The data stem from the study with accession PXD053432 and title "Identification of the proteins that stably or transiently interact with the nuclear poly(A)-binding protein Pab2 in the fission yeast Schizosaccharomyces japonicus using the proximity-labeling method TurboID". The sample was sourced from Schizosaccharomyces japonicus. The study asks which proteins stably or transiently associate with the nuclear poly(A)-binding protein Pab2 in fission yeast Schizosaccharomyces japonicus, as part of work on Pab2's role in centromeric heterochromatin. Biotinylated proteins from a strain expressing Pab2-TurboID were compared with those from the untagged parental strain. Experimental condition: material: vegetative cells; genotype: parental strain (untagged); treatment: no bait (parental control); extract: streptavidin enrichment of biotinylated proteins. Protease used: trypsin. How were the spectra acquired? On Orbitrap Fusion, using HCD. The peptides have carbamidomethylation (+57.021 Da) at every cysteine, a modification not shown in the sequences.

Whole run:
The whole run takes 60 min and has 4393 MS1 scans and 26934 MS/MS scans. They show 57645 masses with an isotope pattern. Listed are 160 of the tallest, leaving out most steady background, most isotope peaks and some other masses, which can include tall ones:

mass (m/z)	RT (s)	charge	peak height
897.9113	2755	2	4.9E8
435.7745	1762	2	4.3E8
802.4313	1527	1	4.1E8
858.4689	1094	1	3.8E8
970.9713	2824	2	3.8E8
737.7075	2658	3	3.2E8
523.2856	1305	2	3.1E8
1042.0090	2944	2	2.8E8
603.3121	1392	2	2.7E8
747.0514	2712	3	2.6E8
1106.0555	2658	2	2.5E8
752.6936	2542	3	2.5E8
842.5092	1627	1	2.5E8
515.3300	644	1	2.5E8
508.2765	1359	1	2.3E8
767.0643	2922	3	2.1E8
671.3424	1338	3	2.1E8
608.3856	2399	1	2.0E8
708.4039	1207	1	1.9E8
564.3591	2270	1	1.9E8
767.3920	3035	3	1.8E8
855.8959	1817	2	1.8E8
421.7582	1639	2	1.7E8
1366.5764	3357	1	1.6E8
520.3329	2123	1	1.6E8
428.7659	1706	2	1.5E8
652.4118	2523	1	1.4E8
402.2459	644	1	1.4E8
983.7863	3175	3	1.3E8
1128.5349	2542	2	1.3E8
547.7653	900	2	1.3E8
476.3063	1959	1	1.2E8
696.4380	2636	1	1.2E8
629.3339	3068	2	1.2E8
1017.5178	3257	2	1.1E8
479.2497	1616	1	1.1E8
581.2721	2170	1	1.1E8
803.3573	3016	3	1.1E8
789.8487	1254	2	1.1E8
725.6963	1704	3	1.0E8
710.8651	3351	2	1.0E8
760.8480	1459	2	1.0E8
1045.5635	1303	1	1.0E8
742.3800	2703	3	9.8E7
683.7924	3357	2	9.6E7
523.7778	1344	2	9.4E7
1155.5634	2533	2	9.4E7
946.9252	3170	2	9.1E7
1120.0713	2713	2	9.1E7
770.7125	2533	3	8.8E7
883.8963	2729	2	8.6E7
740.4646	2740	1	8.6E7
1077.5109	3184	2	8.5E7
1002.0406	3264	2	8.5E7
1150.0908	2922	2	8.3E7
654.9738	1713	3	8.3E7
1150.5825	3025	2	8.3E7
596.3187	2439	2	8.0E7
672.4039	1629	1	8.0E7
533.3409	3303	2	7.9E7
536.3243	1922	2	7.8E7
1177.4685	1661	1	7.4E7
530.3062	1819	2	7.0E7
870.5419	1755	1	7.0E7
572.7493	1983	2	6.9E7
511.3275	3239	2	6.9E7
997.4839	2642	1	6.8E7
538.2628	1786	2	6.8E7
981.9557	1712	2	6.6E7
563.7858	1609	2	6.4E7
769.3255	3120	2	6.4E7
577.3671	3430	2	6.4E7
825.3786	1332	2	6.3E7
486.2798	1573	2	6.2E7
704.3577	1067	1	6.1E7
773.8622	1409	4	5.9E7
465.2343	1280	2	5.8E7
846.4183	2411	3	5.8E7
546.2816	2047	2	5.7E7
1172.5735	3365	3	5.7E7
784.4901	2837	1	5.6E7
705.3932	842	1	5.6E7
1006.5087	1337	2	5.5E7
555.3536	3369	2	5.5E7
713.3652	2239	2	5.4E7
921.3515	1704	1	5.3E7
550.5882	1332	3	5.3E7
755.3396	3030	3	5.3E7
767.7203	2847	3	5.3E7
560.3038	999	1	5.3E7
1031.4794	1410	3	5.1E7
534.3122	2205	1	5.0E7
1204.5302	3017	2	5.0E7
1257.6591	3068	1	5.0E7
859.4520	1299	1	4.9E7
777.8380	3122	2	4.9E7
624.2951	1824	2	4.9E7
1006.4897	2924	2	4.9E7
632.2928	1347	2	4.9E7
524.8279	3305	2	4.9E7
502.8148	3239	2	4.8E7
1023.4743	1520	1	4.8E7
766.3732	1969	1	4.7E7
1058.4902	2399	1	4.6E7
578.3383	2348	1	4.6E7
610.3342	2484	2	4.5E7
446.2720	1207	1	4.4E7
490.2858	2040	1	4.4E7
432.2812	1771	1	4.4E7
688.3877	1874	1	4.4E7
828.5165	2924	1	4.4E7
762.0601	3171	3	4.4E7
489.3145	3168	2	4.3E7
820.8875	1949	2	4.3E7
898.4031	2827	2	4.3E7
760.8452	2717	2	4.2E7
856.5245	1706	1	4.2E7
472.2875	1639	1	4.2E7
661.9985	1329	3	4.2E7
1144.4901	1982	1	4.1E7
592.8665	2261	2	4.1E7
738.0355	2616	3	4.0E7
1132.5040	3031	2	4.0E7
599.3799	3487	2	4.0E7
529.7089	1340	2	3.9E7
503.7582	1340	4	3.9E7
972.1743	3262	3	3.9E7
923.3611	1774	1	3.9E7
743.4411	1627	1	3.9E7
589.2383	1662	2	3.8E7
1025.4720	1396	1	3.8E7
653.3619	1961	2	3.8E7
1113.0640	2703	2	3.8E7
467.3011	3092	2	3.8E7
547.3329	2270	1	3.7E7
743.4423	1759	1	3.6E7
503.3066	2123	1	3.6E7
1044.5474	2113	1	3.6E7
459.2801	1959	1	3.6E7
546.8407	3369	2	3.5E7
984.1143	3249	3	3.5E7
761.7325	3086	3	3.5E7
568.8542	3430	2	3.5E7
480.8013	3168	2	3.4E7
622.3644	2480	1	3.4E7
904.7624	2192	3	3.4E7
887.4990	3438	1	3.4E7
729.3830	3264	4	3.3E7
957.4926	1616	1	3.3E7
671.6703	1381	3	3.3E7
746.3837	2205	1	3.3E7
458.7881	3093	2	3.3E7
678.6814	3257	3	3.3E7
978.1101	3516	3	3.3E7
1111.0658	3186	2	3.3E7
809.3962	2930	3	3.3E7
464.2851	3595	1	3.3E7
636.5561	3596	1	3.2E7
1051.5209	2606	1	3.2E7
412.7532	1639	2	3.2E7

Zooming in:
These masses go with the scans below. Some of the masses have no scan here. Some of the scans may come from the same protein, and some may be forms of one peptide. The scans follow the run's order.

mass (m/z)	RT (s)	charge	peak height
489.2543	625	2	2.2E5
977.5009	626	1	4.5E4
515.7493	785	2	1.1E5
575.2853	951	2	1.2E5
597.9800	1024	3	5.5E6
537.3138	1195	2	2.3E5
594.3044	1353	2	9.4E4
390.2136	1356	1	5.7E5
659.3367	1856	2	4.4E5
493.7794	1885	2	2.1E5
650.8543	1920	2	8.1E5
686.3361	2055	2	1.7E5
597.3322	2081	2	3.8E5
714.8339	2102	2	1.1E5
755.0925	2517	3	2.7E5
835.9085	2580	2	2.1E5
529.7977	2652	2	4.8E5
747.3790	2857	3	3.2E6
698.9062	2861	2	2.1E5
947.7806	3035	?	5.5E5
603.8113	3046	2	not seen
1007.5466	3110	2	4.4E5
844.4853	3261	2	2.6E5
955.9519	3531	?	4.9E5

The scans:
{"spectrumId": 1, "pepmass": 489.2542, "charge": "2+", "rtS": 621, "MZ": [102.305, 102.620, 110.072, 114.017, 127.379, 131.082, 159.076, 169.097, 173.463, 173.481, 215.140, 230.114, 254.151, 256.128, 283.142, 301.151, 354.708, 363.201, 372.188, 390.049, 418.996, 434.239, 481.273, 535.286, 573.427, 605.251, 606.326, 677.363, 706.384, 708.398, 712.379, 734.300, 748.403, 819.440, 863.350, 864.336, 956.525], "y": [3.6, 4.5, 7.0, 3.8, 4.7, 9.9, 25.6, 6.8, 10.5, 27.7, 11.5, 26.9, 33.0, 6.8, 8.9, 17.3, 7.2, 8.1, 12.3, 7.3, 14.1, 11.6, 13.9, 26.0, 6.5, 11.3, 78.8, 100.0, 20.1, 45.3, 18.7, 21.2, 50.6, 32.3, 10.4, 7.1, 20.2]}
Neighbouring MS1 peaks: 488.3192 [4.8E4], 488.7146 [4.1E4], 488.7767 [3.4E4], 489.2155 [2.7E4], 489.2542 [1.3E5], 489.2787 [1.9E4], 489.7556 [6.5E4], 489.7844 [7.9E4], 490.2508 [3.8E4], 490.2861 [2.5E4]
Rank 1: SAAAAATATSR
Assignment confidence: near certain
Source protein: Branched-chain-amino-acid aminotransferase (eca39, B6K620)
Interpreted peaks:
131.082  a(2)+
159.076  b(2)+
230.114  b(3)+
283.142  b(4)-H2O+
301.151  b(4)+
363.201  y(3)+
372.188  b(5)+
434.239  y(4)+
535.286  y(5)+
606.326  y(6)+
677.363  y(7)+
748.403  y(8)+
819.440  y(9)+

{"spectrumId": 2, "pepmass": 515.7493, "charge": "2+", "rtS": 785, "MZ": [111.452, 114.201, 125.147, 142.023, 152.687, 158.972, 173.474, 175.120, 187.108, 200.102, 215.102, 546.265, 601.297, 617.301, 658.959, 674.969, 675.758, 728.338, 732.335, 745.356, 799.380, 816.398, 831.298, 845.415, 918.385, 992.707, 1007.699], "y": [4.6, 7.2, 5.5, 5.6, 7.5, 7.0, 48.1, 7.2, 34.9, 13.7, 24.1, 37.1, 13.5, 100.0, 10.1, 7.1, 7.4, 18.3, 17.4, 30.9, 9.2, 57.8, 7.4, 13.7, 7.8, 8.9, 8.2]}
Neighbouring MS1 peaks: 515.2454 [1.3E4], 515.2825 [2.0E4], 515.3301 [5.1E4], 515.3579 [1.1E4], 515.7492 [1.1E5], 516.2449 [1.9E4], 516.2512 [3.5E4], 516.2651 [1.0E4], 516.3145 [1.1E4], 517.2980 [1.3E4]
Rank 1: DVAQAANEGR
Assignment confidence: near certain
Source protein: Branched-chain-amino-acid aminotransferase (eca39, B6K620)
Interpreted peaks:
175.120  y(1)+
187.108  a(2)+
200.102  int. AQ
215.102  b(2)+
546.265  y(5)+
617.301  y(6)+
728.338  y(7)-NH3+
745.356  y(7)+
799.380  y(8)-NH3+
816.398  y(8)+

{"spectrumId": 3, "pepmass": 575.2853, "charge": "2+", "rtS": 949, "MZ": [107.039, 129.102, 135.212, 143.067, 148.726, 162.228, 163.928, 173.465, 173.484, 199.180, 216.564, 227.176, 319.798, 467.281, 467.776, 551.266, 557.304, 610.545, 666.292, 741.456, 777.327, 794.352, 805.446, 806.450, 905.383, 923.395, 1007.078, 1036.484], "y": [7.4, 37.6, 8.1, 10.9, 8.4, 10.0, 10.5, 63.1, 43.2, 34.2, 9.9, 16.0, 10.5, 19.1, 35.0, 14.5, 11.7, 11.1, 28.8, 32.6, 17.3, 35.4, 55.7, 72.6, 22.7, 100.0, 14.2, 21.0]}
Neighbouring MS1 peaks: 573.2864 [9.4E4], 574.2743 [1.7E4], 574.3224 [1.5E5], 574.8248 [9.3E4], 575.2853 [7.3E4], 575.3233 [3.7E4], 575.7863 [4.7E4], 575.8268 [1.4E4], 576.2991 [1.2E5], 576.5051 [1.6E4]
Rank 1: LLEQDTSSEK
Assignment confidence: near certain
Source protein: Proteasome subunit alpha type (pre9, B6JWN0)
Interpreted peaks:
129.102  y(1)-H2O+
199.180  a(2)+
227.176  b(2)+
551.266  y(5)+
666.292  y(6)+
777.327  y(7)-NH3+
794.352  y(7)+
905.383  y(8)-H2O+
923.395  y(8)+
1036.484  y(9)+

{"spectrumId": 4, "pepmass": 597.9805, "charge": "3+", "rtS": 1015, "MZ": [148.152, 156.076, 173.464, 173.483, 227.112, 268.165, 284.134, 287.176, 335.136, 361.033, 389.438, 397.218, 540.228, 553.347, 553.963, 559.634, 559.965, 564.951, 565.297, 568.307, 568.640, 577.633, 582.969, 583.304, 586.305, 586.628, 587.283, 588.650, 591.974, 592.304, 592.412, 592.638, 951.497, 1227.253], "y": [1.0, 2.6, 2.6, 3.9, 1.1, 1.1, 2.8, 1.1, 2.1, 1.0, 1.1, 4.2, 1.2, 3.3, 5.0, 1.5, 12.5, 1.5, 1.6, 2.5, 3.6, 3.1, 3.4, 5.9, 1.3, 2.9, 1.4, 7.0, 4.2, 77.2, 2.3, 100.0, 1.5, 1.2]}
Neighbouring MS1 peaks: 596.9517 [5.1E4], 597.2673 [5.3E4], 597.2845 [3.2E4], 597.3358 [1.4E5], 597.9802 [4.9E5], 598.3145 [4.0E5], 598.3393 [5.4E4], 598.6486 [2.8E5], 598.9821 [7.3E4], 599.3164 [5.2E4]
Rank 1: EGGLRNLLNFGHSIGHA
Assignment confidence: likely
Source protein: Pentafunctional AROM polypeptide (aro1, B6JVD0), if the peptide is right
Interpreted peaks:
227.112  y(2)+
284.134  y(3)+
397.218  y(4)+
583.304  y(11)++
586.305  b(11)++
591.974  parent-H2O+++
592.304  parent-NH3+++
592.638  parent-NH3+++ isotope

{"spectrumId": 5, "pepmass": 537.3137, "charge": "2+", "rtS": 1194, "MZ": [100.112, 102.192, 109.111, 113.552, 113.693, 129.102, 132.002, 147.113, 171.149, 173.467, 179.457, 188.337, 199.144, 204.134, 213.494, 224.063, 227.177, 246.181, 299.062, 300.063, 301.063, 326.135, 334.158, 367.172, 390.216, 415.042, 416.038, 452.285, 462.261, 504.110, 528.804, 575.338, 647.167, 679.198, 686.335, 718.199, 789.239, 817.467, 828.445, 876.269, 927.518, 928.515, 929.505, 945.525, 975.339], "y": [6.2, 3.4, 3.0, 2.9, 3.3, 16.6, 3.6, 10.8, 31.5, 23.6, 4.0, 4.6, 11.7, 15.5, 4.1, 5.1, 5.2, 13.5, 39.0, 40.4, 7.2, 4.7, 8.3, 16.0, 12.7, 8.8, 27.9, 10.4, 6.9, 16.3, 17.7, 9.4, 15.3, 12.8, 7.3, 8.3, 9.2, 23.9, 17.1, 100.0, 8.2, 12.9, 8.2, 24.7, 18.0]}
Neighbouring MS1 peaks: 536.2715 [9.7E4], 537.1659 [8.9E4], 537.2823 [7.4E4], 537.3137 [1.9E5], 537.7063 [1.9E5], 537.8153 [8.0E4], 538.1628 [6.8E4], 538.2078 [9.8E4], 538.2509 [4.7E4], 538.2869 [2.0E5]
Rank 1: KQEIISEVK
Assignment confidence: near certain
Source protein: phosphoserine phosphatase (ser2, B6K6U9)
Interpreted peaks:
129.102  y(1)-H2O+
147.113  y(1)+
246.181  y(2)+
462.261  y(4)+
528.804  parent-NH3++
575.338  y(5)+
817.467  y(7)+
828.445  b(7)+
927.518  b(8)+
945.525  y(8)+

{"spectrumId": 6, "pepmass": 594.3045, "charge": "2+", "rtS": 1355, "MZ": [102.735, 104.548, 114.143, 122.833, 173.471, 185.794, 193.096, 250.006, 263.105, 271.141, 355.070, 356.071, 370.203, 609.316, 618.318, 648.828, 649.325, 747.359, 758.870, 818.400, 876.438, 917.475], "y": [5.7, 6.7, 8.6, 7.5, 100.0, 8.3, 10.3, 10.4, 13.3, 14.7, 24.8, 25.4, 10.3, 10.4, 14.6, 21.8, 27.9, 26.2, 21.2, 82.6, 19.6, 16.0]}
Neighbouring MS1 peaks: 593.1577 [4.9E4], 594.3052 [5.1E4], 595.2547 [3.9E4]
Rank 1: GVNVAENEVTR
Assignment confidence: very likely
Source protein: Coronin (crn1, B6JWA4)
Interpreted peaks:
271.141  b(3)+
370.203  b(4)+
618.318  y(5)+
747.359  y(6)+
818.400  y(7)+
917.475  y(8)+

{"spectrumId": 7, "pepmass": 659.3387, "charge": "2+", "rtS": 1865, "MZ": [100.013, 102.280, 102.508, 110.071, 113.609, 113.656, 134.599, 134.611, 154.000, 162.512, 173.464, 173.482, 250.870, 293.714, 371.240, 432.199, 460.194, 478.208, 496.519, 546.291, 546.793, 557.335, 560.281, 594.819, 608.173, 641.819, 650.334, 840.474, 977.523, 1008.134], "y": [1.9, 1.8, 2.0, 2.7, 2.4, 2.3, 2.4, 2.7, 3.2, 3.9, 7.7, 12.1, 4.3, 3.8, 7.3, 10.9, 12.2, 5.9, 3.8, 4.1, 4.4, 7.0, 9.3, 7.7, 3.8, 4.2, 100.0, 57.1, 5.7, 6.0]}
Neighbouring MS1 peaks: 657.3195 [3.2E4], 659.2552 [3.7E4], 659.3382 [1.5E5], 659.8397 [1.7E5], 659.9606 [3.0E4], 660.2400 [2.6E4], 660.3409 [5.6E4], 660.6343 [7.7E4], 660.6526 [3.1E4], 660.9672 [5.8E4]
Rank 1: EPNHPWSVPVR
Assignment confidence: near certain
Source protein: Branched-chain-amino-acid aminotransferase (eca39, B6K620)
Interpreted peaks:
110.071  imm H
371.240  y(3)+
460.194  b(4)-H2O+
478.208  b(4)+
546.291  y(9)++
546.793  y(9)++ isotope
557.335  y(5)+
594.819  y(10)++
650.334  parent-H2O++
840.474  y(7)+
977.523  y(8)+

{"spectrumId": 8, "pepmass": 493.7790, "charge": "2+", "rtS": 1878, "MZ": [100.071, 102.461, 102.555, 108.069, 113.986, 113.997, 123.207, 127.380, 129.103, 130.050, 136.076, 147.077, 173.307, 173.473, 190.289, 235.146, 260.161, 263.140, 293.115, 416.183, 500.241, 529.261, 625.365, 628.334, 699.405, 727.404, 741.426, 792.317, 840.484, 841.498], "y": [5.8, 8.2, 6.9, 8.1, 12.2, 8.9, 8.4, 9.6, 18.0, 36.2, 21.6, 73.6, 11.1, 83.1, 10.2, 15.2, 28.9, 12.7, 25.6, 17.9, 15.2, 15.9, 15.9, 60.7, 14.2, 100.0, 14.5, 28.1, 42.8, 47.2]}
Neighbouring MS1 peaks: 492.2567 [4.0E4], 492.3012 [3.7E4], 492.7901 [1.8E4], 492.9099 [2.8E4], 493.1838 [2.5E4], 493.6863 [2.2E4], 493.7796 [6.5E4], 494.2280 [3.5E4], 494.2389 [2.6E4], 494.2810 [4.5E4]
Rank 1: none found

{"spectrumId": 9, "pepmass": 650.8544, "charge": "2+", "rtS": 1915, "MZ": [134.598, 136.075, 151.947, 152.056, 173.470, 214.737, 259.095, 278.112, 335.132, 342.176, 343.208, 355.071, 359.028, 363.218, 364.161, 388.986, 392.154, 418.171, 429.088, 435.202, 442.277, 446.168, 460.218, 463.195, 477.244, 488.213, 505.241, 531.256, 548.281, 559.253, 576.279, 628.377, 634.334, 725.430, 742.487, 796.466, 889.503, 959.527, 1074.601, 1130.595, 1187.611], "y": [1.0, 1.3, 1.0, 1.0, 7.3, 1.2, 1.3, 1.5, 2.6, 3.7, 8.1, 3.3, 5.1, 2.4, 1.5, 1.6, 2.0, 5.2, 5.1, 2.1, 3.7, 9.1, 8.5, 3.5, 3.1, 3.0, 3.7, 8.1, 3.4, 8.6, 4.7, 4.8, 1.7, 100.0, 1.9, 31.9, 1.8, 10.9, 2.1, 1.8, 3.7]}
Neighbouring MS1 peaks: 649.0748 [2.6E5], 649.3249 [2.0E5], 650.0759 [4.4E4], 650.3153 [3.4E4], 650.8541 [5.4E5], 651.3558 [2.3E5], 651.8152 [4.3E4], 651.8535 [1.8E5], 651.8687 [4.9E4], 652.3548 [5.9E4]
Rank 1: LGGNYAPSVVPAR
Assignment confidence: near certain
Source protein: Branched-chain-amino-acid aminotransferase (eca39, B6K620)
Interpreted peaks:
136.075  imm Y
278.112  int. NY
335.132  int. GNY
342.176  b(4)+
343.208  y(3)+
363.218  y(7)++
392.154  int. GGNY
442.277  y(4)+
477.244  a(5)+
488.213  b(5)-NH3+
505.241  b(5)+
548.281  a(6)+
559.253  b(6)-NH3+
576.279  b(6)+
628.377  y(6)+
725.430  y(7)+
796.466  y(8)+
959.527  y(9)+
1130.595  y(11)+
1187.611  y(12)+

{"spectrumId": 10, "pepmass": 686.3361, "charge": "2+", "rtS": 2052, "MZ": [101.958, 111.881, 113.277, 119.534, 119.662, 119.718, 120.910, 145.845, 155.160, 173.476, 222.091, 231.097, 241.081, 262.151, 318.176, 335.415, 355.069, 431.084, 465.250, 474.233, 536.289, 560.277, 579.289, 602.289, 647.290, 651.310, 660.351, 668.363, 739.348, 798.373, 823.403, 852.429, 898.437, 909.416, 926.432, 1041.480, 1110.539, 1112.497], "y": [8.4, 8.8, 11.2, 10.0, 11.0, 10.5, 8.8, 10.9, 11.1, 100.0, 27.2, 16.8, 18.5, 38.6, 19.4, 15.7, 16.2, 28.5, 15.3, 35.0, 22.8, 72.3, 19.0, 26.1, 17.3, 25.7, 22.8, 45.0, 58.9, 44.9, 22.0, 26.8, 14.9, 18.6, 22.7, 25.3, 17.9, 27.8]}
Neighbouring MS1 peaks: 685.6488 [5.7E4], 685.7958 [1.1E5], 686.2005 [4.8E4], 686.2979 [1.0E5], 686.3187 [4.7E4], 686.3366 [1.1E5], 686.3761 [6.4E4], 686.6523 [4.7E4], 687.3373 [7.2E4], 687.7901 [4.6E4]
Rank 1: DVASFIHQPDSR
Assignment confidence: near certain
Source protein: 3-isopropylmalate dehydratase (leu2, B6K3Q2)
Interpreted peaks:
262.151  y(2)+
474.233  y(4)+
579.289  y(10)++
602.289  y(5)+
739.348  y(6)+
852.429  y(7)+
898.437  b(8)+
Further peaks fit a co-eluting peptide: EEADQFDAFGNK (2+, m/z 685.80): y(3)+ 318.176, y(6)+ 651.310, y(7)+ 798.373, y(8)+ 926.432, y(10)+ 1112.497

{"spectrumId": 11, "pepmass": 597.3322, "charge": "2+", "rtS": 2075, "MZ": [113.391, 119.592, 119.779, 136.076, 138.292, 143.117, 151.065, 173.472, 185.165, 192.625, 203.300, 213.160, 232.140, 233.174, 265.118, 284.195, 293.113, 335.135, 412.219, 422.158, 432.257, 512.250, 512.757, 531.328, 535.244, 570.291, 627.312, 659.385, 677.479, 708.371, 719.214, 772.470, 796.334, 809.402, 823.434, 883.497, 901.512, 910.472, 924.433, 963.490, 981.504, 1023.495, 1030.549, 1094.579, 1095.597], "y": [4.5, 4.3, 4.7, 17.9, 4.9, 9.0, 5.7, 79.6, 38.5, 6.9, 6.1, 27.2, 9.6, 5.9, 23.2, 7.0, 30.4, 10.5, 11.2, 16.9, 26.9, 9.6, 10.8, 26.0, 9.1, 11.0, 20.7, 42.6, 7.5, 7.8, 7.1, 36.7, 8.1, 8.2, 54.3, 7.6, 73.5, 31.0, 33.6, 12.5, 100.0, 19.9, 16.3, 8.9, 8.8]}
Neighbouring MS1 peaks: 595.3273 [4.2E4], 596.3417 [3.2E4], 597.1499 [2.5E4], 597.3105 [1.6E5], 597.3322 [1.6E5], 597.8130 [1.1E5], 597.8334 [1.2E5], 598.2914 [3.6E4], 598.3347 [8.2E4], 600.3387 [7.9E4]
Rank 1: VIASPVGPYYK
Assignment confidence: near certain
Source protein: Branched-chain-amino-acid aminotransferase (eca39, B6K620)
Interpreted peaks:
136.076  imm Y
185.165  a(2)+
213.160  b(2)+
284.195  b(3)+
412.219  y(7)++
570.291  y(4)+
627.312  y(5)+
823.434  y(7)+
910.472  y(8)+
963.490  y(9)-H2O+
981.504  y(9)+
1094.579  y(10)+

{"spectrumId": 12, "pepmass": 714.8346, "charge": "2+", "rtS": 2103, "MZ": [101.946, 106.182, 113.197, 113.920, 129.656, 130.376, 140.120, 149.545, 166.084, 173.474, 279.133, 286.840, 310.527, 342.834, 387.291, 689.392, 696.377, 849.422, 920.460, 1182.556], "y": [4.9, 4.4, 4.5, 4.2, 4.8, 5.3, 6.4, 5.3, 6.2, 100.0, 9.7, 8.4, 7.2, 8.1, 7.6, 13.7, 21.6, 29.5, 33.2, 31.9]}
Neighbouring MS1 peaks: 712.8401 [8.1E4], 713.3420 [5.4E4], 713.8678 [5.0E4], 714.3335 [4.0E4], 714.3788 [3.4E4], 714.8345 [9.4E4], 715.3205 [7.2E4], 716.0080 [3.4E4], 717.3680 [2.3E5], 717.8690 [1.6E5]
Rank 1: VM[+15.9949]DFACGTGLVSR
Assignment confidence: very likely
Source protein: Hexaprenyldihydroxybenzoate methyltransferase (SJAG_01911, B6JZ85)
Interpreted peaks:
689.392  y(7)+
849.422  y(8)+
920.460  y(9)+
1182.556  y(11)+

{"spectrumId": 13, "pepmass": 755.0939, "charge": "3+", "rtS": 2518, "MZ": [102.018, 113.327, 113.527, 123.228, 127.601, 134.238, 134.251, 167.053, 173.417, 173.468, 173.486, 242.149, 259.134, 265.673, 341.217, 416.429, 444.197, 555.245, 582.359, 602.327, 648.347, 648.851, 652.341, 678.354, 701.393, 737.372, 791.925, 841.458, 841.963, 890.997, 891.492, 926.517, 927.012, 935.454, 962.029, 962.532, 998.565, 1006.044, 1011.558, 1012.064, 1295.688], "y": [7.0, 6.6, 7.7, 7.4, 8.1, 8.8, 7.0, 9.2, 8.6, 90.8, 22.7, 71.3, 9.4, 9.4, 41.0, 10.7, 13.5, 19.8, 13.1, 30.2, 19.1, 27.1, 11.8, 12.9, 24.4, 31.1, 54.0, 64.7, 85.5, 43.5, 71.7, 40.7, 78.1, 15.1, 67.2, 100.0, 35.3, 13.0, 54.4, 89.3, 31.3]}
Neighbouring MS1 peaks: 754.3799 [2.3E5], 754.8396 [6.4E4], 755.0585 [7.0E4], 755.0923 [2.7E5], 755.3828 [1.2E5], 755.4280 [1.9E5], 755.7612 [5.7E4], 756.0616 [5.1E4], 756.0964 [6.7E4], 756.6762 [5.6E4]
Rank 1: LQVAAVVSTVPADRPLPESVSK
Assignment confidence: very likely
Source protein: Pentafunctional AROM polypeptide (aro1, B6JVD0)
Interpreted peaks:
242.149  b(2)+
341.217  b(3)+
582.359  b(6)+
648.347  y(12)++
648.851  y(12)++ isotope
791.925  y(15)++
841.458  y(16)++
841.963  y(16)++ isotope
890.997  y(17)++
891.492  y(17)++ isotope
926.517  y(18)++
927.012  y(18)++ isotope
962.029  y(19)++
962.532  y(19)++ isotope
1011.558  y(20)++
1012.064  y(20)++ isotope
1295.688  y(12)+

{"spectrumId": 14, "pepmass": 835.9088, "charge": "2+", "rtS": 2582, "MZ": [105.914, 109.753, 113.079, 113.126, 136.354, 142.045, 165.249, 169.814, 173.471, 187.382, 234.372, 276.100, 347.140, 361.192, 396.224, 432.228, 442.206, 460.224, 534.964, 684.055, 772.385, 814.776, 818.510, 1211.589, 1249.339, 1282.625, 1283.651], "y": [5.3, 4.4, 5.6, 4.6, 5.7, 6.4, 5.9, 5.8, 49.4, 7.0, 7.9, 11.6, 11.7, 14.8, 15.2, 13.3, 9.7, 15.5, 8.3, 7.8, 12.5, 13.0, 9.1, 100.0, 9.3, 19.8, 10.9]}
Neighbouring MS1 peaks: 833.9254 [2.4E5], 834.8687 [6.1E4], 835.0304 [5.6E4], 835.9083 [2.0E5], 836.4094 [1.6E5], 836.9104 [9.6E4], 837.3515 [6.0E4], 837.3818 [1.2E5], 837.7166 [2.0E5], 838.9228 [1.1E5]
Rank 1: AGM[+15.9949]IAPDQVTFDYVK
Assignment confidence: very likely
Source protein: 3-isopropylmalate dehydratase (leu2, B6K3Q2)
Interpreted peaks:
276.100  b(3)+
396.224  b(5)-CH4SO+
432.228  a(5)+
442.206  b(5)-H2O+
460.224  b(5)+
772.385  y(6)+
1211.589  y(10)+
1282.625  y(11)+

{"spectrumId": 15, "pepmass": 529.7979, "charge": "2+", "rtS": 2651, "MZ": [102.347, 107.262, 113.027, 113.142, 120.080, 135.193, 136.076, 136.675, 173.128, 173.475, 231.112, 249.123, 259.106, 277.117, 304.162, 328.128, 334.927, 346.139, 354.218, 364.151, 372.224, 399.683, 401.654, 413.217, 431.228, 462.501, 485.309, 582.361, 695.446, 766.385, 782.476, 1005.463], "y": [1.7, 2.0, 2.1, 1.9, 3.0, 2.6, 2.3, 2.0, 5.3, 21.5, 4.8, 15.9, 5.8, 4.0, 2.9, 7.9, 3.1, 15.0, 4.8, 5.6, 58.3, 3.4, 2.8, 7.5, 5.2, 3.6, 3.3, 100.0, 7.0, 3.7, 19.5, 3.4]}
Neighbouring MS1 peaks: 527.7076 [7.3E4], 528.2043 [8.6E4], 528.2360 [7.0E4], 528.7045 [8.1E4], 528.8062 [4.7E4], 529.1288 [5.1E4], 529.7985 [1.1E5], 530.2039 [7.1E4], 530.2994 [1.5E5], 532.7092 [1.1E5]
Rank 1: EFSIPLPAGK
Assignment confidence: near certain
Source protein: Branched-chain-amino-acid aminotransferase (eca39, B6K620)
Interpreted peaks:
120.080  imm F
249.123  a(2)+
259.106  b(2)-H2O+
277.117  b(2)+
346.139  b(3)-H2O+
364.151  b(3)+
372.224  y(4)+
485.309  y(5)+
582.361  y(6)+
695.446  y(7)+
782.476  y(8)+

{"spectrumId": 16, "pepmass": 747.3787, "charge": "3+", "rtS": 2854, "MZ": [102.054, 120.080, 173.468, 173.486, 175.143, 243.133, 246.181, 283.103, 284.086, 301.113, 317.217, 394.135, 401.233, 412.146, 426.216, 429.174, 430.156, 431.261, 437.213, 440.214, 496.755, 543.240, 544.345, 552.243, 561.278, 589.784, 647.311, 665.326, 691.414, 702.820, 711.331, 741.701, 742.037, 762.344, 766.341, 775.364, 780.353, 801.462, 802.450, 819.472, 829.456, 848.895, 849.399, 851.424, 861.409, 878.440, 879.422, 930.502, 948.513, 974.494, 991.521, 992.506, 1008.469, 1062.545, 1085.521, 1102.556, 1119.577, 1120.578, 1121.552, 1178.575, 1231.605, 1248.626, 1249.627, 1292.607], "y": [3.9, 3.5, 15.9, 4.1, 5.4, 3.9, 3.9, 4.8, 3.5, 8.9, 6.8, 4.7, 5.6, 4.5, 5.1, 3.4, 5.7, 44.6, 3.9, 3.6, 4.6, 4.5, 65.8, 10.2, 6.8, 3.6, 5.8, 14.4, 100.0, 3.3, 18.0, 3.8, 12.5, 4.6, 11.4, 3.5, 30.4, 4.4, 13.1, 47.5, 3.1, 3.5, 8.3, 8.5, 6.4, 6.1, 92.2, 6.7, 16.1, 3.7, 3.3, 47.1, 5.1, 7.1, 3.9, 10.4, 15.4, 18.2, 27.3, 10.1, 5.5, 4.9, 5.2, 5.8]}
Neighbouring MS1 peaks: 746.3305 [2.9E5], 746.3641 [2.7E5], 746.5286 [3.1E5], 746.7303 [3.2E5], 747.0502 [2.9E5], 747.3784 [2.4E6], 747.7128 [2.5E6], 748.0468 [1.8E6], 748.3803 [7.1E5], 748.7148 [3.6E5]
Rank 1: unknown

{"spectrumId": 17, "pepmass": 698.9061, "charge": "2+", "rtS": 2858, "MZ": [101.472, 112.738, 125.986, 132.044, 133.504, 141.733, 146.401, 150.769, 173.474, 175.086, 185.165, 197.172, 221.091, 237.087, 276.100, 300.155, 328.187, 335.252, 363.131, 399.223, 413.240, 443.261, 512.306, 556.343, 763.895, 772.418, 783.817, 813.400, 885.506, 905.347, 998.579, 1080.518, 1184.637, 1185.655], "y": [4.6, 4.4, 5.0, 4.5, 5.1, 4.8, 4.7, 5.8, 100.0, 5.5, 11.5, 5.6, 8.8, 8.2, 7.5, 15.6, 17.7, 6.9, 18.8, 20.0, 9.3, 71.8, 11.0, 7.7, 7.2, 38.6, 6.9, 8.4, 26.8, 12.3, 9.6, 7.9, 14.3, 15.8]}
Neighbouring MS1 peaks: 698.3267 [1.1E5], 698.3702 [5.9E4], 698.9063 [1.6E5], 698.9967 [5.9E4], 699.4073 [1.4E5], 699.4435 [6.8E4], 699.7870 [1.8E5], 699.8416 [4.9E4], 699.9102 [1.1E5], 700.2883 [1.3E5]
Rank 1: VIDALLSEIPAQK
Assignment confidence: near certain
Source protein: Pentafunctional AROM polypeptide (aro1, B6JVD0)
Interpreted peaks:
185.165  a(2)+
300.155  int. IDA
328.187  b(3)+
399.223  b(4)+
413.240  int. IDAL
443.261  y(4)+
512.306  b(5)+
556.343  y(5)+
772.418  y(7)+
885.506  y(8)+
998.579  y(9)+
1184.637  y(11)+

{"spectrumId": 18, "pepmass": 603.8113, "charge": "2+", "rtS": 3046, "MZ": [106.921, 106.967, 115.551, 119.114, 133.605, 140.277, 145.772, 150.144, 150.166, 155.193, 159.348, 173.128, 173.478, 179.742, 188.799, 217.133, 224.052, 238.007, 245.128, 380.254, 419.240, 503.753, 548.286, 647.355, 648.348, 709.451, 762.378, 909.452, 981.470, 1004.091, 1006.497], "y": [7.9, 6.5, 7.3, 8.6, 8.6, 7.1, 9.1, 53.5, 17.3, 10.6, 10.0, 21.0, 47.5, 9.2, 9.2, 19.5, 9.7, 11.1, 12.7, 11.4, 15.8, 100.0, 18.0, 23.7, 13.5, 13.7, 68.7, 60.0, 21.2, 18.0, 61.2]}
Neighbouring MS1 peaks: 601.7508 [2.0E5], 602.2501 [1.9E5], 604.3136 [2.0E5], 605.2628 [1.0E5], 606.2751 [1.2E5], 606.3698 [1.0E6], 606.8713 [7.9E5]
Rank 1: SIPFDVEPFR
Assignment confidence: near certain
Source protein: 3-isopropylmalate dehydratase (leu2, B6K3Q2)
Interpreted peaks:
173.128  a(2)+
217.133  int. PF-CO
245.128  int. PF
419.240  y(3)+
503.753  y(8)++
548.286  y(4)+
647.355  y(5)+
762.378  y(6)+
909.452  y(7)+
1006.497  y(8)+

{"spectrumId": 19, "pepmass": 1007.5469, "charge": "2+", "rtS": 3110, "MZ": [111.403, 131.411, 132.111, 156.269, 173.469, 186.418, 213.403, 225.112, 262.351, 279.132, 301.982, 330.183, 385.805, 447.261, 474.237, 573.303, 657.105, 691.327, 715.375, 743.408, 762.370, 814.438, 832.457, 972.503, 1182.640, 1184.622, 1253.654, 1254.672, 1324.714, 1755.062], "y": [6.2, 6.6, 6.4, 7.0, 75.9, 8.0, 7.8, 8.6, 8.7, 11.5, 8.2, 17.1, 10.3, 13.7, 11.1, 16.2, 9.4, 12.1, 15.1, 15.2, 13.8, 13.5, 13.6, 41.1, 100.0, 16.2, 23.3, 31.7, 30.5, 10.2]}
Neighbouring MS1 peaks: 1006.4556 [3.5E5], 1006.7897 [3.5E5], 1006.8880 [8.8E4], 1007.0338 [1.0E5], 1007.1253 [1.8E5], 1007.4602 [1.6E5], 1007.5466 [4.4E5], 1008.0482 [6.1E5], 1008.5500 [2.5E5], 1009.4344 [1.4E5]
Rank 1: FTVVSGVAAPLPIANVDTDK
Assignment confidence: very likely
Source protein: 3-isopropylmalate dehydratase (leu2, B6K3Q2)
Interpreted peaks:
330.183  b(3)-H2O+
447.261  b(4)+
573.303  b(6)-H2O+
691.327  y(6)+
743.408  b(8)-H2O+
762.370  y(7)+
832.457  b(9)+
972.503  y(9)+
1182.640  y(11)+
1324.714  y(13)+

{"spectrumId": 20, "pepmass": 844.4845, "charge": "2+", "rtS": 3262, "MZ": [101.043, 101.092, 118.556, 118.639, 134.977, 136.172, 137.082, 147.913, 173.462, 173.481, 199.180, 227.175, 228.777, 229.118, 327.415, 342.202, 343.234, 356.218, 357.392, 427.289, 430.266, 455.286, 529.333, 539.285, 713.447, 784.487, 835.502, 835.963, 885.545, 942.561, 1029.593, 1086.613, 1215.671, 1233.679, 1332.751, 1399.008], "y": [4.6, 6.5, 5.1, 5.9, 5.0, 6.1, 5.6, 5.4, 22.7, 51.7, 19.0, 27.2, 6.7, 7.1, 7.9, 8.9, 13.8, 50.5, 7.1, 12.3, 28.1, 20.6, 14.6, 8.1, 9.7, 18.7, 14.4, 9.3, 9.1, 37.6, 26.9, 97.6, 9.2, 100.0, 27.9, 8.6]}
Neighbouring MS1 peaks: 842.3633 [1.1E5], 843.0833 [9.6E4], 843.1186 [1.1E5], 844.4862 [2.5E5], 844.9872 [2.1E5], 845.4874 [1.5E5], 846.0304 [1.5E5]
Rank 1: LLEVFGSGTAALVSPVK
Assignment confidence: near certain
Source protein: Branched-chain-amino-acid aminotransferase (eca39, B6K620)
Interpreted peaks:
199.180  a(2)+
227.175  b(2)+
229.118  int. EV
342.202  int. LEV
343.234  y(3)+
356.218  b(3)+
427.289  a(4)+
430.266  y(4)+
455.286  b(4)+
529.333  y(5)+
713.447  y(7)+
784.487  y(8)+
835.963  parent-NH3++
885.545  y(9)+
942.561  y(10)+
1029.593  y(11)+
1086.613  y(12)+
1215.671  y(13)-H2O+
1233.679  y(13)+
1332.751  y(14)+

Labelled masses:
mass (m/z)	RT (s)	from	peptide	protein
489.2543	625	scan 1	SAAAAATATSR	eca39
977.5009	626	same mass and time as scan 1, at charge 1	SAAAAATATSR	eca39
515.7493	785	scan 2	DVAQAANEGR	eca39
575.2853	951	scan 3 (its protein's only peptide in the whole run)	LLEQDTSSEK	pre9 (rests on one peptide)
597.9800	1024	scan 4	EGGLRNLLNFGHSIGHA (uncertain)	aro1, if the peptide is right
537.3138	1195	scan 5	KQEIISEVK	ser2
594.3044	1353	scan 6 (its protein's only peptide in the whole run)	GVNVAENEVTR	crn1 (rests on one peptide)
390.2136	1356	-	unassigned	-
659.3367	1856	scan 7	EPNHPWSVPVR	eca39
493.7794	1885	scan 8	unassigned	-
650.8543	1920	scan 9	LGGNYAPSVVPAR	eca39
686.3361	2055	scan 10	DVASFIHQPDSR	leu2
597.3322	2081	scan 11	VIASPVGPYYK	eca39
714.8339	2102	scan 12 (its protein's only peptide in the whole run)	VM[+15.9949]DFACGTGLVSR	Hexaprenyldihydroxybenzoate methyltransferase (B6JZ85) (rests on one peptide)
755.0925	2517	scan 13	LQVAAVVSTVPADRPLPESVSK	aro1
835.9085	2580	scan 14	AGM[+15.9949]IAPDQVTFDYVK	leu2
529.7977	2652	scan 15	EFSIPLPAGK	eca39
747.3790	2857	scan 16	unassigned	-
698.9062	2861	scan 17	VIDALLSEIPAQK	aro1
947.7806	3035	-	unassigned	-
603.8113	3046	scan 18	SIPFDVEPFR	leu2
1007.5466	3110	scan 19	FTVVSGVAAPLPIANVDTDK	leu2
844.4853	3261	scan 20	LLEVFGSGTAALVSPVK	eca39
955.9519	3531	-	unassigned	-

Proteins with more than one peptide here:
- Scans 1, 2, 7, 9, 11, 15 and 20: 7 peptides of Branched-chain-amino-acid aminotransferase (eca39, B6K620). These scans cover residues 26-36, 200-210, 237-249, 332-358, 366-375 and 396-406 of its 407 residues.
- Scans 10, 14, 18 and 19: 4 peptides of 3-isopropylmalate dehydratase (leu2, B6K3Q2). These scans cover residues 77-88, 238-252, 535-554 and 685-694 of its 752 residues.
- Scans 13 and 17: 2 peptides of Pentafunctional AROM polypeptide (aro1, B6JVD0). These scans cover residues 1480-1514 of its 1584 residues. Scan 4 may belong here too.